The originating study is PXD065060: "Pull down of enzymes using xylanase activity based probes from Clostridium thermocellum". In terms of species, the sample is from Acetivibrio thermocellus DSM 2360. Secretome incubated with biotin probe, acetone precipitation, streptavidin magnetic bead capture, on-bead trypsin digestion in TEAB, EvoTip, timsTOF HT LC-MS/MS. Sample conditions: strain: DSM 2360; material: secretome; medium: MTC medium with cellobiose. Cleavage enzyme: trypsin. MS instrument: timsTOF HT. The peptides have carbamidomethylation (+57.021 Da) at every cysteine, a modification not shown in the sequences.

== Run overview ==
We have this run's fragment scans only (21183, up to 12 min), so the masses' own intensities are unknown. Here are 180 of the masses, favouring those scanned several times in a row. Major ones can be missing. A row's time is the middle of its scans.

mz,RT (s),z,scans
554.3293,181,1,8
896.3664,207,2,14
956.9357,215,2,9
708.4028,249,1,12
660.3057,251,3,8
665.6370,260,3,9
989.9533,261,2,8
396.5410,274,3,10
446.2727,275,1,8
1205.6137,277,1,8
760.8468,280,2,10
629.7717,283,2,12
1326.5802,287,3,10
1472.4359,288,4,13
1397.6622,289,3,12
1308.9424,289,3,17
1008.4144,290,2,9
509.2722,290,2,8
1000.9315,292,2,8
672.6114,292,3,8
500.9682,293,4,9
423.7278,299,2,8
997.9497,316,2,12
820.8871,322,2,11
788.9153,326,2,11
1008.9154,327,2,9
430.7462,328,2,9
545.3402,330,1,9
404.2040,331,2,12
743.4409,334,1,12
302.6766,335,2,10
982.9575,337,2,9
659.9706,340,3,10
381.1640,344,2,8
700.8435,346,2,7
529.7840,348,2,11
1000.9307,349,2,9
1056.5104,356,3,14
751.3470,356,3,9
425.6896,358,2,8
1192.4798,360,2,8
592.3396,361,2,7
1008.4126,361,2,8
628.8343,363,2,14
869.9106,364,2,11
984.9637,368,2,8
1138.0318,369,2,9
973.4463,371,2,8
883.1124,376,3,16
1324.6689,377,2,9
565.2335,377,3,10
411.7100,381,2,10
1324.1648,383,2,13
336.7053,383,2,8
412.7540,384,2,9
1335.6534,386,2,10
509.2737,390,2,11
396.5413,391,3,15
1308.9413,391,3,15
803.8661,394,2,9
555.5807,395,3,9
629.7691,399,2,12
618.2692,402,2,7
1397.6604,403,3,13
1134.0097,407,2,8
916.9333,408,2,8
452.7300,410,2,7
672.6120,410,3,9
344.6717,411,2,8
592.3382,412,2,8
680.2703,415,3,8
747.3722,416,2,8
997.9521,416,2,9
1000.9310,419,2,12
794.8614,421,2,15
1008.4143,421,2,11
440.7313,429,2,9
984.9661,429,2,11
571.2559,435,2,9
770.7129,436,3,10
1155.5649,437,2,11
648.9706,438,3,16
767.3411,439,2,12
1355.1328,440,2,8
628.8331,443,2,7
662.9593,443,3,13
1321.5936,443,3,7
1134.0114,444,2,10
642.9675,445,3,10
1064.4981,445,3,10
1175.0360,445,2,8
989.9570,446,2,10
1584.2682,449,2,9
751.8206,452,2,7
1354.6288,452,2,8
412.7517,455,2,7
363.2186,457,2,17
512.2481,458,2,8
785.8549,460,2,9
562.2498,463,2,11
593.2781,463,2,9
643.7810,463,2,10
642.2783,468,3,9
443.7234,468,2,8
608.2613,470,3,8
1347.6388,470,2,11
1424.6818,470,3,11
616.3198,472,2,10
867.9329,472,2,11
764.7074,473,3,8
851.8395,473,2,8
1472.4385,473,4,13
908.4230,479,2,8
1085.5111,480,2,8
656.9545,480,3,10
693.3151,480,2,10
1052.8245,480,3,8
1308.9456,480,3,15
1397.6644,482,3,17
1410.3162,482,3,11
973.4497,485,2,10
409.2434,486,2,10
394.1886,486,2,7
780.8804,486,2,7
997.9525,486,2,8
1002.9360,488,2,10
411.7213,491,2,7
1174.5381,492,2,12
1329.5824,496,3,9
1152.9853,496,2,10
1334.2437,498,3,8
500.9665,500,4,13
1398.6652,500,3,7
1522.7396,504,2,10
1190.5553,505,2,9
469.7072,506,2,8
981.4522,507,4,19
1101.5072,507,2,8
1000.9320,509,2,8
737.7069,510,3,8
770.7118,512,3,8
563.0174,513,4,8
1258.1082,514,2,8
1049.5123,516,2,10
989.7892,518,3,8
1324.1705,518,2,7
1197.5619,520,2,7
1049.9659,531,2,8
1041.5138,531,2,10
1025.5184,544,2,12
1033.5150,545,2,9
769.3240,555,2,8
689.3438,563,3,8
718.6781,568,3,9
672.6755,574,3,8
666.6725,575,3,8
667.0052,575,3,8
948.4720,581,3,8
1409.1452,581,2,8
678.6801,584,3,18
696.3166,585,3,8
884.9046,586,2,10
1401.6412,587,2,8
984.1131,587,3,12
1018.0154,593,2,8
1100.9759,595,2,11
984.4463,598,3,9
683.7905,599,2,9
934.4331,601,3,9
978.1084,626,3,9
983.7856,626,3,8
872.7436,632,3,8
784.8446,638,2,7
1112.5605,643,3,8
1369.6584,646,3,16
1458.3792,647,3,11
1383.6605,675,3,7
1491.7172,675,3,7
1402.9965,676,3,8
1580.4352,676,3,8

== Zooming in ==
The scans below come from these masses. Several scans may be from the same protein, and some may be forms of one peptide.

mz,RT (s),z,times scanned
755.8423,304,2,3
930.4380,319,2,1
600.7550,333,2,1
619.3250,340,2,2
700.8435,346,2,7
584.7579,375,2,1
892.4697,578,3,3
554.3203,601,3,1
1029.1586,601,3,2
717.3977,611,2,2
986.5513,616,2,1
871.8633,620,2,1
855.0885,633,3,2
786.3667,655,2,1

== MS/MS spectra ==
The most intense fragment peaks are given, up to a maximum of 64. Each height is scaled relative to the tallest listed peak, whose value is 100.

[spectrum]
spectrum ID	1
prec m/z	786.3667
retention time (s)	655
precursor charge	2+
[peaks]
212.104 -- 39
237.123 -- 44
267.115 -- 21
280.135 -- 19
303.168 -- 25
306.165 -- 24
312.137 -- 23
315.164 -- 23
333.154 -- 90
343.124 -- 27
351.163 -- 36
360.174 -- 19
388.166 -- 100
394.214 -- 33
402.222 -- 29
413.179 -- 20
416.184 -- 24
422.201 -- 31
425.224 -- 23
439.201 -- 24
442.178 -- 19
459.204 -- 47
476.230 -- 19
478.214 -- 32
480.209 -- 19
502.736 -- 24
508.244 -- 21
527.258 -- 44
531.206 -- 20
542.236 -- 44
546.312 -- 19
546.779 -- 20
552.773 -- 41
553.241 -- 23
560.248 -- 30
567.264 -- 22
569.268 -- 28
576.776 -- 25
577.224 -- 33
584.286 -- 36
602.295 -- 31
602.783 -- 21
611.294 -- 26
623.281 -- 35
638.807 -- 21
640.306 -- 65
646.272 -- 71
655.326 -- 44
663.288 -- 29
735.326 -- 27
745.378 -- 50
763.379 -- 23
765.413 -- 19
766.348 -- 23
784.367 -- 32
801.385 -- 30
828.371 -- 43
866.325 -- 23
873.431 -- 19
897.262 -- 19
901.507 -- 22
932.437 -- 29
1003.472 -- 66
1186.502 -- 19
Assignments:
mz,ion
237.123,y2 +AF
351.163,y3 +N
422.201,y4 +A
569.268,y5 +F
640.306,y6 +A
828.371,y8 +GM
388.166,b4
459.204,b5 +A
560.248,b6 +T
801.385,b9 +IAG
932.437,b10 +M
1003.472,b11 +A
333.154,y3-H2O
623.281,y6-NH3
442.178,b5-NH3
542.236,b6-H2O
655.326,b7-H2O
784.367,b9-NH3
Ranked matches:
* MANAATIAGMAFANAF (confidence 99%)
From: Aldehyde-alcohol dehydrogenase (Cthe_0423, A3DCI2)

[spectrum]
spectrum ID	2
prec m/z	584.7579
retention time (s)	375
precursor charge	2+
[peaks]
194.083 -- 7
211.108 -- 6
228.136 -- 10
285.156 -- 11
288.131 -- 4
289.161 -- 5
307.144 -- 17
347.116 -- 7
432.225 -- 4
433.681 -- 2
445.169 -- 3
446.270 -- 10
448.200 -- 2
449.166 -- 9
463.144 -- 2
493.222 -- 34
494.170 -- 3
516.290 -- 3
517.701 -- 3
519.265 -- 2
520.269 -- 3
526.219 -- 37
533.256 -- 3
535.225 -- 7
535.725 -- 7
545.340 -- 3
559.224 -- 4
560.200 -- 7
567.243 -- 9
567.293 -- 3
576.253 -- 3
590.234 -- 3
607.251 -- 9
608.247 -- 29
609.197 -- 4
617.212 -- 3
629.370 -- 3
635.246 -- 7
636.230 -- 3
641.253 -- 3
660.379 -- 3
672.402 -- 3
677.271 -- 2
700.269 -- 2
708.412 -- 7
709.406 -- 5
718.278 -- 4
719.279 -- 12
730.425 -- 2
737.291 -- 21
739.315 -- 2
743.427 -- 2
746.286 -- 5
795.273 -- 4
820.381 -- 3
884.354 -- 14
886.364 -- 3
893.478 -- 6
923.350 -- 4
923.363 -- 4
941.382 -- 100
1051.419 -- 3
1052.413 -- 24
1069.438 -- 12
Assignments:
mz,ion
307.144,y2 +CK
493.222,y3 +W
608.247,y4 +D
737.291,y5 +E
884.354,y6 +F
941.382,y7 +G
1069.438,y8 +Q
535.225,y8^2+
228.136,b2 +VQ
285.156,b3 +G
432.225,b4 +F
590.234,y4-H2O
719.279,y5-H2O
433.681,y6-H2O^2+
923.363,y7-H2O
1051.419,y8-H2O
1052.413,y8-NH3
526.219,y8-H2O^2+
211.108,b2-NH3
576.253,prec-NH3^2+
347.116,int. WC
449.166,int. GFED
535.725,y8^2+ 13C
Ranked matches:
* VQGFEDWCK (confidence 99%)
From: Periplasmic binding protein/LacI transcriptional regulator (Cthe_0393, A3DCF2)

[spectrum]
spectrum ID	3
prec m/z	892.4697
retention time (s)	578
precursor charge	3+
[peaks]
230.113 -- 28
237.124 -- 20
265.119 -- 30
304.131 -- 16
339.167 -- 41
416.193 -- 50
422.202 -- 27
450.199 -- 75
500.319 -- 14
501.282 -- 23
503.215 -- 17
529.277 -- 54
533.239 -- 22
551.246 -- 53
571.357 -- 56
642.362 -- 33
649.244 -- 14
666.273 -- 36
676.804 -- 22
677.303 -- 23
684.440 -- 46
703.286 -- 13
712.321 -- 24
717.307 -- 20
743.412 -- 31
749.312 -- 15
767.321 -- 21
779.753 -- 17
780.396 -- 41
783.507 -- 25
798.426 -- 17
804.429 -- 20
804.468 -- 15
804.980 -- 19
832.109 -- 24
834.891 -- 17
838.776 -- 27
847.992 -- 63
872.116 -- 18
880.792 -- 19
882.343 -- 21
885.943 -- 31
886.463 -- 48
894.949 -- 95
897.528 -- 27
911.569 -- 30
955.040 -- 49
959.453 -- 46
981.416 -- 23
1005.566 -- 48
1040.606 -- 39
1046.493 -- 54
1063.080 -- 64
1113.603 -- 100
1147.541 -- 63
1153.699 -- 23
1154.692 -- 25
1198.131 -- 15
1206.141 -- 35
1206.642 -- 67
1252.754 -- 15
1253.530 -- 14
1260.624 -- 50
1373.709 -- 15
Assignments:
mz,ion
500.319,y4
571.357,y5 +A
684.440,y6 +I
783.507,y7 +V
911.569,y8 +Q
1040.606,y9 +E
1153.699,y10 +L
1252.754,y11 +V
847.992,y16^2+
897.528,y17^2+ +V
955.040,y18^2+ +D
1005.566,y19^2+ +T
1063.080,y20^2+ +D
1113.603,y21^2+ +T
1206.141,y23^2+ +GQ
804.429,y23^3+
265.119,b2 +YT
450.199,b4 +GQ
551.246,b5 +T
666.273,b6 +D
767.321,b7 +T
882.343,b8 +D
981.416,b9 +V
1253.530,b12 +SGQ
304.131,b3-H2O
533.239,b5-H2O
649.244,b6-NH3
749.312,b7-H2O
237.124,a2
422.202,a4
886.463,prec-H2O^3+
230.113,int. QT
1206.642,y23^2+ 13C
Ranked matches:
* YTGQTDTDVSGQVAVLEQVIAQKPK (confidence 99%)
From: Periplasmic binding protein/LacI transcriptional regulator (Cthe_0393, A3DCF2)

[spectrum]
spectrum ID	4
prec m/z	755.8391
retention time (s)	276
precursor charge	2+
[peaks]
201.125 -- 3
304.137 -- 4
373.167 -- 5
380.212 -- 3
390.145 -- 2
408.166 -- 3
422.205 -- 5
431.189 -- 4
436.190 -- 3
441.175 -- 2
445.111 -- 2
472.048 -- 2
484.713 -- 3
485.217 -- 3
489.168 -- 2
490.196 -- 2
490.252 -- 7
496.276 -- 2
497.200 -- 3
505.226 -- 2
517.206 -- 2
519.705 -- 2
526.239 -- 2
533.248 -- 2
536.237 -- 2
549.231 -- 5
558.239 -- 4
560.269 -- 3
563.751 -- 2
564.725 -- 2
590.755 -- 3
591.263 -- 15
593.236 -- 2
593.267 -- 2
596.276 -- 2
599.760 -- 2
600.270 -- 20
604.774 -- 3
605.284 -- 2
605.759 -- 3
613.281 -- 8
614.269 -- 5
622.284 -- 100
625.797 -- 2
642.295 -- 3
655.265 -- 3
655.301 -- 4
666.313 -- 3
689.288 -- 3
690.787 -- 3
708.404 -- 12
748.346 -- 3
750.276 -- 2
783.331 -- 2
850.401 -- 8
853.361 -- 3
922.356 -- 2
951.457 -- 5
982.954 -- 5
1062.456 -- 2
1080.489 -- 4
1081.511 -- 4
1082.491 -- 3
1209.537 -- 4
Assignments:
mz,ion
490.252,y4
850.401,y8
951.457,y9 +T
1080.489,y10 +E
1209.537,y11 +E
431.189,b4
922.356,b9
373.167,y3-H2O
Ranked matches:
* MAVEETGM[+15.9949]GVVEDK (confidence 90%)
From: Aldehyde-alcohol dehydrogenase (Cthe_0423, A3DCI2)

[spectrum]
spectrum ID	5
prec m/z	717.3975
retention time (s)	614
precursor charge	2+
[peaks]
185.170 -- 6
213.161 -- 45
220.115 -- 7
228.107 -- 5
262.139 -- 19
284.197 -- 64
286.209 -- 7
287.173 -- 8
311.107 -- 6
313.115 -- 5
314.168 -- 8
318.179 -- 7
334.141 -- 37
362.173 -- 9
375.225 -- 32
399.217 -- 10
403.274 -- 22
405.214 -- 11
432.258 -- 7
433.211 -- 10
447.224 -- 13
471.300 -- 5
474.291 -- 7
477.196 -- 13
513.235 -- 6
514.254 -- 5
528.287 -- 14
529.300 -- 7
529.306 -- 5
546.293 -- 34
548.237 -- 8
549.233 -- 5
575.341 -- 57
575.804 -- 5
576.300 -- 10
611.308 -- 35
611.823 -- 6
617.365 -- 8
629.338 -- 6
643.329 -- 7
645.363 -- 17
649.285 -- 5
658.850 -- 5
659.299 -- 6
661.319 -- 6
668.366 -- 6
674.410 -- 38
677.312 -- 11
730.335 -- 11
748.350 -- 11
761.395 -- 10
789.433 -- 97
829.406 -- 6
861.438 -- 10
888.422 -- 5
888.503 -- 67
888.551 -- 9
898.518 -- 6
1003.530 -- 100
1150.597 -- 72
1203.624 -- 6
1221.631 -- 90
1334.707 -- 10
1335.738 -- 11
Assignments:
mz,ion
262.139,y2 +DK
375.225,y3 +L
474.291,y4 +V
575.341,y5 +T
674.410,y6 +V
789.433,y7 +D
888.503,y8 +V
1003.530,y9 +D
1150.597,y10 +F
575.804,y10^2+
1221.631,y11 +A
1334.707,y12 +L
213.161,b2 +VL
284.197,b3 +A
546.293,b5 +FD
645.363,b6 +V
1203.624,y11-H2O
658.850,y12-H2O^2+
528.287,b5-H2O
617.365,a6
334.141,int. AFD
362.173,int. FDV
433.211,int. AFDV
447.224,int. LAFD
477.196,int. FDVD
Ranked matches:
* VLAFDVDVTVLDK (confidence 99%)
From: Periplasmic binding protein/LacI transcriptional regulator (Cthe_0393, A3DCF2)

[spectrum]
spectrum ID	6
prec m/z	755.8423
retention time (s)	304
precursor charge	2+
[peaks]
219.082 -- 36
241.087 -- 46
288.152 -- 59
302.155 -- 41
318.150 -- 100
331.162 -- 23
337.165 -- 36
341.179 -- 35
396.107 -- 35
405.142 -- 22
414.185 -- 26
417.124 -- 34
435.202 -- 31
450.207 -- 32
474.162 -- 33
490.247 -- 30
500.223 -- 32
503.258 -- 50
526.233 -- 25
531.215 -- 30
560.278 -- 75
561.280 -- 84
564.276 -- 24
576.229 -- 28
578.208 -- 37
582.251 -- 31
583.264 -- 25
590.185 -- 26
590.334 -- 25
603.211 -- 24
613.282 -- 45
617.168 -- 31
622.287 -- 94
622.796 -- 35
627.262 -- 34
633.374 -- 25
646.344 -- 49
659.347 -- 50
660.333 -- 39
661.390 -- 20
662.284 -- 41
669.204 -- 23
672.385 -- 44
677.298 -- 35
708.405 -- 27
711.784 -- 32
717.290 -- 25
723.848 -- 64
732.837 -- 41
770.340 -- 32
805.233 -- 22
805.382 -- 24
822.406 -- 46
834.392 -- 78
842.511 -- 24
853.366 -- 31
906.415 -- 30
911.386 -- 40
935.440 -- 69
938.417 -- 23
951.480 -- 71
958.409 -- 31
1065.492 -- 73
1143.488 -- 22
Assignments:
mz,ion
490.247,y4
646.344,y6 +GV
834.392,y8 +GM
935.440,y9 +T
219.082,b2 +M[+15.9949]A
318.150,b3 +V
576.229,b5 +EE
613.282,b6-CH4SO
Ranked matches:
* M[+15.9949]AVEETGMGVVEDK (confidence 90%)
From: Aldehyde-alcohol dehydrogenase (Cthe_0423, A3DCI2)

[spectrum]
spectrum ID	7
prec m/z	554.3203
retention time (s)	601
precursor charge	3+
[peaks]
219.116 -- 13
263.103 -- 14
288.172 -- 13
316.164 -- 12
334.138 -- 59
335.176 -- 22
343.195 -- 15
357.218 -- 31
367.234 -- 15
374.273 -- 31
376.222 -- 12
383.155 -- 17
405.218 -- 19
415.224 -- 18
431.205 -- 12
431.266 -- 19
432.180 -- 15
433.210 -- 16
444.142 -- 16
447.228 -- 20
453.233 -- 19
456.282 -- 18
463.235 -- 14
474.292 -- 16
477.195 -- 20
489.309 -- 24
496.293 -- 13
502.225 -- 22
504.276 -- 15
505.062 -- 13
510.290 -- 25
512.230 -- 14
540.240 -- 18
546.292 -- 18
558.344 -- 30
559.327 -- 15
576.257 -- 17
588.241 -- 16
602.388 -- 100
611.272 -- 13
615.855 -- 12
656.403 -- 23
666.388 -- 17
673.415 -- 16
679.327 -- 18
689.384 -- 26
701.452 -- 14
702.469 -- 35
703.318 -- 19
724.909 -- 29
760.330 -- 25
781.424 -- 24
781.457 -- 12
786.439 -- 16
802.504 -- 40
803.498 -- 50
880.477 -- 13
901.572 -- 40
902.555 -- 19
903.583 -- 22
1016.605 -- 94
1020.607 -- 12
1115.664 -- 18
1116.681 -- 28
Relative to scan 5, the neutral mass is about 227.16 Da heavier. Shared peaks include that scan's b5. Shifted by that mass: that scan's y2 to 489.309 (y4 here), y3 to 602.388 (y5 here), y4 to 701.452 (y6 here), y5 to 802.504 (y7 here), y6 to 901.572 (y8 here).
Assignments:
mz,ion
374.273,y3 +KVK
489.309,y4 +D
602.388,y5 +L
701.452,y6 +V
802.504,y7 +T
901.572,y8 +V
1016.605,y9 +D
1115.664,y10 +V
558.344,y10^2+
615.855,y11^2+ +D
689.384,y12^2+ +F
724.909,y13^2+ +A
781.457,y14^2+ +L
431.266,b4
546.292,b5 +D
334.138,int. AFD
433.210,int. AFDV
447.228,int. LAFD
456.282,int. VLDK
477.195,int. FDVD
Ranked matches:
* VLAFDVDVTVLDKVK (confidence 99%)
From: Periplasmic binding protein/LacI transcriptional regulator (Cthe_0393, A3DCF2)

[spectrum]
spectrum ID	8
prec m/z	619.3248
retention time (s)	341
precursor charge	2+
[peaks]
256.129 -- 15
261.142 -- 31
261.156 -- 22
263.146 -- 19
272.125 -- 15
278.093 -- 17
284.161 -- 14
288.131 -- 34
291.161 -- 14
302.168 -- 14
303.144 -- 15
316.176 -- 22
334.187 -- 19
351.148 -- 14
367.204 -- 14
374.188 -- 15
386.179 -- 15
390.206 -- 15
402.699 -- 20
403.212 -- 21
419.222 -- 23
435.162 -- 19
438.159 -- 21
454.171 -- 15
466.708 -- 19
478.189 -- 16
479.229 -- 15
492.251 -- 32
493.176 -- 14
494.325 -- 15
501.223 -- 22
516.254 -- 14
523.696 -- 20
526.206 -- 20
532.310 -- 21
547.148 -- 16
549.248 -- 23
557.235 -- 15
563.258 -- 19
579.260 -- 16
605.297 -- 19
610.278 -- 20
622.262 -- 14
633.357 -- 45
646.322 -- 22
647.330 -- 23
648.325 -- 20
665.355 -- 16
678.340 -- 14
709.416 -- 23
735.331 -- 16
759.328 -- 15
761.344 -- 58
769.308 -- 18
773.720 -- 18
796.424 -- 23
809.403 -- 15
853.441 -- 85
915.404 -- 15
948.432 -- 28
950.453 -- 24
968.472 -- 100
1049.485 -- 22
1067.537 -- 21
Assignments:
mz,ion
291.161,y3 +GSK
419.222,y4 +Q
532.310,y5 +I
633.357,y6 +T
796.424,y7 +Y
853.441,y8 +G
968.472,y9 +D
1067.537,y10 +V
605.297,b6
390.206,y7-NH3^2+
950.453,y9-H2O
367.204,b4-H2O
272.125,int. VDG
Ranked matches:
* GIVDGYTIQGSK (confidence 99%)
From: Endoglucanase A (celA, A3DC29)

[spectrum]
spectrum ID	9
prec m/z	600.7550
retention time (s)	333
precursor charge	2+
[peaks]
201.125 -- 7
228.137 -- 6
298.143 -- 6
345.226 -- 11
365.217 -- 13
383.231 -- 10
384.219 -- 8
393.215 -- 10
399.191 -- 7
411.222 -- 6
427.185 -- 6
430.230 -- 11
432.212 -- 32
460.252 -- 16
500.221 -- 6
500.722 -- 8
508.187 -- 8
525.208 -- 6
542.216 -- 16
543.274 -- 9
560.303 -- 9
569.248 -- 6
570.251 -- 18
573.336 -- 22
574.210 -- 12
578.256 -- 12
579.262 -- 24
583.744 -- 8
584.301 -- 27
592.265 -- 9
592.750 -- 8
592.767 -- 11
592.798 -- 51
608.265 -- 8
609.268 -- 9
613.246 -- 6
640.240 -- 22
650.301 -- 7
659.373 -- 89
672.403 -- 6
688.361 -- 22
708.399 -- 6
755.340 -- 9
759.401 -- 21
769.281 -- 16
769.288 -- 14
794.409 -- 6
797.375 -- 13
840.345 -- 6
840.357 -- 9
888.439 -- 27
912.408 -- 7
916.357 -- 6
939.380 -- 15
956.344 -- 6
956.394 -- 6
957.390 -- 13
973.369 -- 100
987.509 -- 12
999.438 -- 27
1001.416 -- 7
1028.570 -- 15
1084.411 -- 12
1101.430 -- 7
Against scan 2, the neutral mass is about 31.99 Da heavier. Shared peaks include scan 2's b2. Shifted by that mass: that scan's y3 to 525.208, y4 to 640.240, y5 to 769.281, y6 to 916.357, y7 to 973.369.
Assignments:
mz,ion
525.208,y3 +W[+31.9898]CK
640.240,y4 +D
769.281,y5 +E
916.357,y6 +F
973.369,y7 +G
1101.430,y8 +Q
228.137,b2 +VQ
508.187,y3-NH3
956.344,y7-NH3
1084.411,y8-NH3
542.216,y8-H2O^2+
Ranked matches:
* VQGFEDW[+31.9898]CK (confidence 90%)
From: Periplasmic binding protein/LacI transcriptional regulator (Cthe_0393, A3DCF2)

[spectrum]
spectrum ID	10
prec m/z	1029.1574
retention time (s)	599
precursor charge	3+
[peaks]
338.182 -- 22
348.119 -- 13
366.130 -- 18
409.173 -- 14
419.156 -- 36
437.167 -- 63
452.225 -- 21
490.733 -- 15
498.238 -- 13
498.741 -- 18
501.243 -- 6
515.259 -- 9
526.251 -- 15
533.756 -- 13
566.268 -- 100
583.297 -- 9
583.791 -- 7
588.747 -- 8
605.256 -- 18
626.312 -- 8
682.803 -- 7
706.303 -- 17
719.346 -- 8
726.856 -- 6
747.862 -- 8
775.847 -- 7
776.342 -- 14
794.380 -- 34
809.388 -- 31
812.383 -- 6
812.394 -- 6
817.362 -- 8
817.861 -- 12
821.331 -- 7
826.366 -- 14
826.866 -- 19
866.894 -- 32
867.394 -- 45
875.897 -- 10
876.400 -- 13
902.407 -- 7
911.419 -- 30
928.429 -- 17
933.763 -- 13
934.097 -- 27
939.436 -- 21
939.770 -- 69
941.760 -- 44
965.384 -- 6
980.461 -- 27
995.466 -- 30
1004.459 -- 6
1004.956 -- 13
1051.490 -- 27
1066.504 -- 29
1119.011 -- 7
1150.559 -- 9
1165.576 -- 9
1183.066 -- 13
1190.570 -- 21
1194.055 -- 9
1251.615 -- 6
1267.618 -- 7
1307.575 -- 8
Assignments: none
Ranked matches: no reliable match

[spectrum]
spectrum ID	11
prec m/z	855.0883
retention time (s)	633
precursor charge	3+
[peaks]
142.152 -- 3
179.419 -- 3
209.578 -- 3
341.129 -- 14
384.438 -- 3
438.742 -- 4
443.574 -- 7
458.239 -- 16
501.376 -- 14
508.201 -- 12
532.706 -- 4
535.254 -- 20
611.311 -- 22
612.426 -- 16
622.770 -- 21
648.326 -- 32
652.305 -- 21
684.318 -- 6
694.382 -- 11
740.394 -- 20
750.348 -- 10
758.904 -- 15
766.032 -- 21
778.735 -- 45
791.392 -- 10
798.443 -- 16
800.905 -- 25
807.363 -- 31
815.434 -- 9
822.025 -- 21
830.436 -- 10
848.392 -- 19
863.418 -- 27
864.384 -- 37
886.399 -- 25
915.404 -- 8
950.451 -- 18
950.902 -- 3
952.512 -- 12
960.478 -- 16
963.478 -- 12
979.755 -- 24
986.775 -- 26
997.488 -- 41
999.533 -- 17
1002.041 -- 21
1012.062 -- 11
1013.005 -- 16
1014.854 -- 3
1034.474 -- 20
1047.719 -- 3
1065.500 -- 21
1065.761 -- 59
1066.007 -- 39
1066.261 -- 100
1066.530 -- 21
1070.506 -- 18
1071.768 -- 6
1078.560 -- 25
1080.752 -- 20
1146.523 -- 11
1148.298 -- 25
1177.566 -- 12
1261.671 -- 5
Assignments:
mz,ion
535.254,y5
750.348,y8 +GSA
807.363,y9 +G
864.384,y10 +G
960.478,y20^2+
1070.506,b11-NH3
Ranked matches:
* AGAAEMLAFQPDTIIAVGGGSAMDAAK (confidence 60%)
* none of these (confidence 40%)
From: Aldehyde-alcohol dehydrogenase (Cthe_0423, A3DCI2), if the peptide is right

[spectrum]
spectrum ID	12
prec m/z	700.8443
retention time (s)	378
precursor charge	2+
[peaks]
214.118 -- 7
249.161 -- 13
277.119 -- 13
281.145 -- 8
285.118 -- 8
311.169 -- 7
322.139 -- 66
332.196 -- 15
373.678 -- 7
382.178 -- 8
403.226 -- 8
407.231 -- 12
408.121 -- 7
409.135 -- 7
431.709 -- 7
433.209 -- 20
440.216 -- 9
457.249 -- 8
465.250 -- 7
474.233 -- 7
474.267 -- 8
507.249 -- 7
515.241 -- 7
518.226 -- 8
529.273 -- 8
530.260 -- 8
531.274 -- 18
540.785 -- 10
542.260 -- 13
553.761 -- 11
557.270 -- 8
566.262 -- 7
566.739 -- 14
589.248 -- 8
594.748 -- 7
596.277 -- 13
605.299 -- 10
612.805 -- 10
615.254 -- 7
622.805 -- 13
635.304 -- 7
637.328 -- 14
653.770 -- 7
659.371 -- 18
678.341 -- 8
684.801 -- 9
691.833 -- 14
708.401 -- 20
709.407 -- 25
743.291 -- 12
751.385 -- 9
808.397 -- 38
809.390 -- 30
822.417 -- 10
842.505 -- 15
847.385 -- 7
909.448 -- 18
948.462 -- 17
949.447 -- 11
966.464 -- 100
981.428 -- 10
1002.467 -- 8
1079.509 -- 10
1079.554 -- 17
Assignments:
mz,ion
332.196,y3 +GQK
403.226,y4 +A
474.267,y5 +A
637.328,y6 +Y
751.385,y7 +N
808.397,y8 +G
909.448,y9 +T
966.464,y10 +G
1079.554,y11 +L
322.139,b3 +SAY
457.249,y5-NH3
948.462,y10-H2O
949.447,y10-NH3
531.274,y11-H2O^2+
612.805,y12-H2O^2+
474.233,b5-H2O
981.428,b10-NH3
691.833,prec-H2O^2+
Ranked matches:
* SAYLGTGNYAAGQK (confidence 99%)
From: Periplasmic binding protein/LacI transcriptional regulator (Cthe_0393, A3DCF2)

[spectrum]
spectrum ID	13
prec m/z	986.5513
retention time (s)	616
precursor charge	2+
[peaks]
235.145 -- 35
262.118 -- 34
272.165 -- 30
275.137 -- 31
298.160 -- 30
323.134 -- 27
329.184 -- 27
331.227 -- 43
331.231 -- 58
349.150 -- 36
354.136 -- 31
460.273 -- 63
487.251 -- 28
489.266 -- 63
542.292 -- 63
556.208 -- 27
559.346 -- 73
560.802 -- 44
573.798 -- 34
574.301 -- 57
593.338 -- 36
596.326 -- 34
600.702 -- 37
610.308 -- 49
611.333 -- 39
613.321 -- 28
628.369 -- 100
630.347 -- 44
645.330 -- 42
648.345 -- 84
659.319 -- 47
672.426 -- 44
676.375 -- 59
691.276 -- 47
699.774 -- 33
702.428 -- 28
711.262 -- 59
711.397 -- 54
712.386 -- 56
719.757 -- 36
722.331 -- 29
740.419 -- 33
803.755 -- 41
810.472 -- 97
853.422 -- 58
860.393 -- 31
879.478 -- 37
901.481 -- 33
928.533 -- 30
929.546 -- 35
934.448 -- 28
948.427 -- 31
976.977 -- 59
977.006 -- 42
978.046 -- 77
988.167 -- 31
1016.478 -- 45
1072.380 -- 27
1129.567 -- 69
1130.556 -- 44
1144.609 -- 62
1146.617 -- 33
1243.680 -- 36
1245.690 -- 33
Assignments:
mz,ion
331.231,y3 +IAK
460.273,y4 +E
559.346,y5 +V
672.426,y6 +L
928.533,y8 +QQ
1144.609,y10 +SE
1243.680,y11 +V
879.478,y16^2+
628.369,b6
611.333,b6-NH3
711.397,b7-H2O
712.386,b7-NH3
810.472,b8-H2O
978.046,prec-NH3^2+
Ranked matches:
* TLVSNLTVSEQQLVEIAK (confidence 99%)
From: ABC transporter related protein (Cthe_0391, A3DCF0)

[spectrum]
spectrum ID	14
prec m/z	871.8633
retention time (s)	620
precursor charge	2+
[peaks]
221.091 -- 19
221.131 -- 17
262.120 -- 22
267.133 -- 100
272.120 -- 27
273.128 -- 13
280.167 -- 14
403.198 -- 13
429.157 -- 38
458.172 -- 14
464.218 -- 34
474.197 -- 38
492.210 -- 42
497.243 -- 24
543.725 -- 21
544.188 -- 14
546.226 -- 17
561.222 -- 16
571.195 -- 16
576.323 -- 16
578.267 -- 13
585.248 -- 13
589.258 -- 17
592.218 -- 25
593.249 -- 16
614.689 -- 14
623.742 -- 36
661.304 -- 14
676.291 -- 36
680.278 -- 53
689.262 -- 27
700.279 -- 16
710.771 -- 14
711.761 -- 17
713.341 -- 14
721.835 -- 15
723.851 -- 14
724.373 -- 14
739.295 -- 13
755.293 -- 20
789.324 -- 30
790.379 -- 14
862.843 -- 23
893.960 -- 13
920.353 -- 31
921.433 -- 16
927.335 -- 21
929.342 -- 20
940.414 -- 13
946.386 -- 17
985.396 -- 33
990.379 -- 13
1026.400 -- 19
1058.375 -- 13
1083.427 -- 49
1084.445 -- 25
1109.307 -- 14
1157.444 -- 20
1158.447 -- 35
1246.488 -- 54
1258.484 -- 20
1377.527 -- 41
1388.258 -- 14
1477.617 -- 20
Assignments:
mz,ion
267.133,y2 +TF
497.243,y4 +MV
221.091,b2 +GY
492.210,b5 +VGD
589.258,b6 +P
676.291,b7 +S
920.353,b9 +DE
1083.427,b10 +Y
1246.488,b11 +Y
1377.527,b12 +M
474.197,b5-H2O
429.157,int. PSDE
458.172,int. YYM
Ranked matches:
* GYVGDPSDEYYMVTF (confidence 99%)
From: Periplasmic binding protein/LacI transcriptional regulator (Cthe_0393, A3DCF2)

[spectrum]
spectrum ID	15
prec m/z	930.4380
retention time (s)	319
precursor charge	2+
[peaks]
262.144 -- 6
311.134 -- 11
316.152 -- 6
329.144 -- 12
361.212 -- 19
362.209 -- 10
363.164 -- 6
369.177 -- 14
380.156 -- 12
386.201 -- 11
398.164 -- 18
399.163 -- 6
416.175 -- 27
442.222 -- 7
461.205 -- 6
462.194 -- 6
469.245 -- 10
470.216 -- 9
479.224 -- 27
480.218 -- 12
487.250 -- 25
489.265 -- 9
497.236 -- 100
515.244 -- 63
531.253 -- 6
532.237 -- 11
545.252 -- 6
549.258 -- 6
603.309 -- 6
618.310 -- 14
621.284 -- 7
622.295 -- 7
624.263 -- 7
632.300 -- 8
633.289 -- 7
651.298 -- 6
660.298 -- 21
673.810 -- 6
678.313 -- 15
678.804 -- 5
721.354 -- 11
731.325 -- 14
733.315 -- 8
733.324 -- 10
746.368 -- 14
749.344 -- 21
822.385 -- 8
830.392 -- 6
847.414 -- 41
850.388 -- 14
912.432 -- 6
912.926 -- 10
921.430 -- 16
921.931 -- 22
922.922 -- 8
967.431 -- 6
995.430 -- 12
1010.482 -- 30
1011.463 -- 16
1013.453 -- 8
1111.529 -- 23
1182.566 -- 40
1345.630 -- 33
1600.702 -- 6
Assignments:
mz,ion
262.144,y2 +DK
361.212,y3 +V
489.265,y4 +Q
618.310,y5 +E
746.368,y6 +Q
847.414,y7 +T
1010.482,y8 +Y
1111.529,y9 +T
1182.566,y10 +A
1345.630,y11 +Y
830.392,y14^2+ +QSV
329.144,b3 +EAQ
416.175,b4 +S
515.244,b5 +V
678.313,b6 +Y
749.344,b7 +A
850.388,b8 +T
1013.453,b9 +Y
311.134,b3-H2O
398.164,b4-H2O
497.236,b5-H2O
660.298,b6-H2O
731.325,b7-H2O
995.430,b9-H2O
487.250,a5
721.354,a7
921.430,prec-H2O^2+
921.931,prec-NH3^2+
386.201,int. AQSV
Ranked matches:
* EAQSVYATYTQEQVDK (confidence 99%)
From: Aldehyde-alcohol dehydrogenase (Cthe_0423, A3DCI2)

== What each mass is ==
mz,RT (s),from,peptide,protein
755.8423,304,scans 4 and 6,M[+15.9949]AVEETGMGVVEDK,Aldehyde-alcohol dehydrogenase (A3DCI2)
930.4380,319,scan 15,EAQSVYATYTQEQVDK,Aldehyde-alcohol dehydrogenase (A3DCI2)
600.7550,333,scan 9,VQGFEDW[+31.9898]CK,Periplasmic binding protein/LacI transcriptional regulator (A3DCF2)
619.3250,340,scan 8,GIVDGYTIQGSK,celA
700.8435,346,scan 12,SAYLGTGNYAAGQK,Periplasmic binding protein/LacI transcriptional regulator (A3DCF2)
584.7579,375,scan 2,VQGFEDWCK,Periplasmic binding protein/LacI transcriptional regulator (A3DCF2)
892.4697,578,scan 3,YTGQTDTDVSGQVAVLEQVIAQKPK,Periplasmic binding protein/LacI transcriptional regulator (A3DCF2)
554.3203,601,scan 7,VLAFDVDVTVLDKVK,Periplasmic binding protein/LacI transcriptional regulator (A3DCF2)
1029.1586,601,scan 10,not assigned,-
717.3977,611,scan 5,VLAFDVDVTVLDK,Periplasmic binding protein/LacI transcriptional regulator (A3DCF2)
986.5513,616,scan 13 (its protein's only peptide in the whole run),TLVSNLTVSEQQLVEIAK,ABC transporter related protein (A3DCF0) (rests on one peptide)
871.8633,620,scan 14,GYVGDPSDEYYMVTF,Periplasmic binding protein/LacI transcriptional regulator (A3DCF2)
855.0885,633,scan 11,AGAAEMLAFQPDTIIAVGGGSAMDAAK (uncertain),"Aldehyde-alcohol dehydrogenase (A3DCI2), if the peptide is right"
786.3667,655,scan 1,MANAATIAGMAFANAF,Aldehyde-alcohol dehydrogenase (A3DCI2)

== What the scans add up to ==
- Scans 1, 4, 6 and 15: 3 peptides of Aldehyde-alcohol dehydrogenase (Cthe_0423, A3DCI2). These scans cover residues 26-41, 60-73 and 710-725 of its 873 residues. Scan 11 may belong here too.
- Scans 2, 3, 5, 7, 9, 12 and 14: 6 peptides of Periplasmic binding protein/LacI transcriptional regulator (Cthe_0393, A3DCF2). These scans cover residues 33-47, 74-98, 137-150, 180-188 and 249-263 of its 321 residues.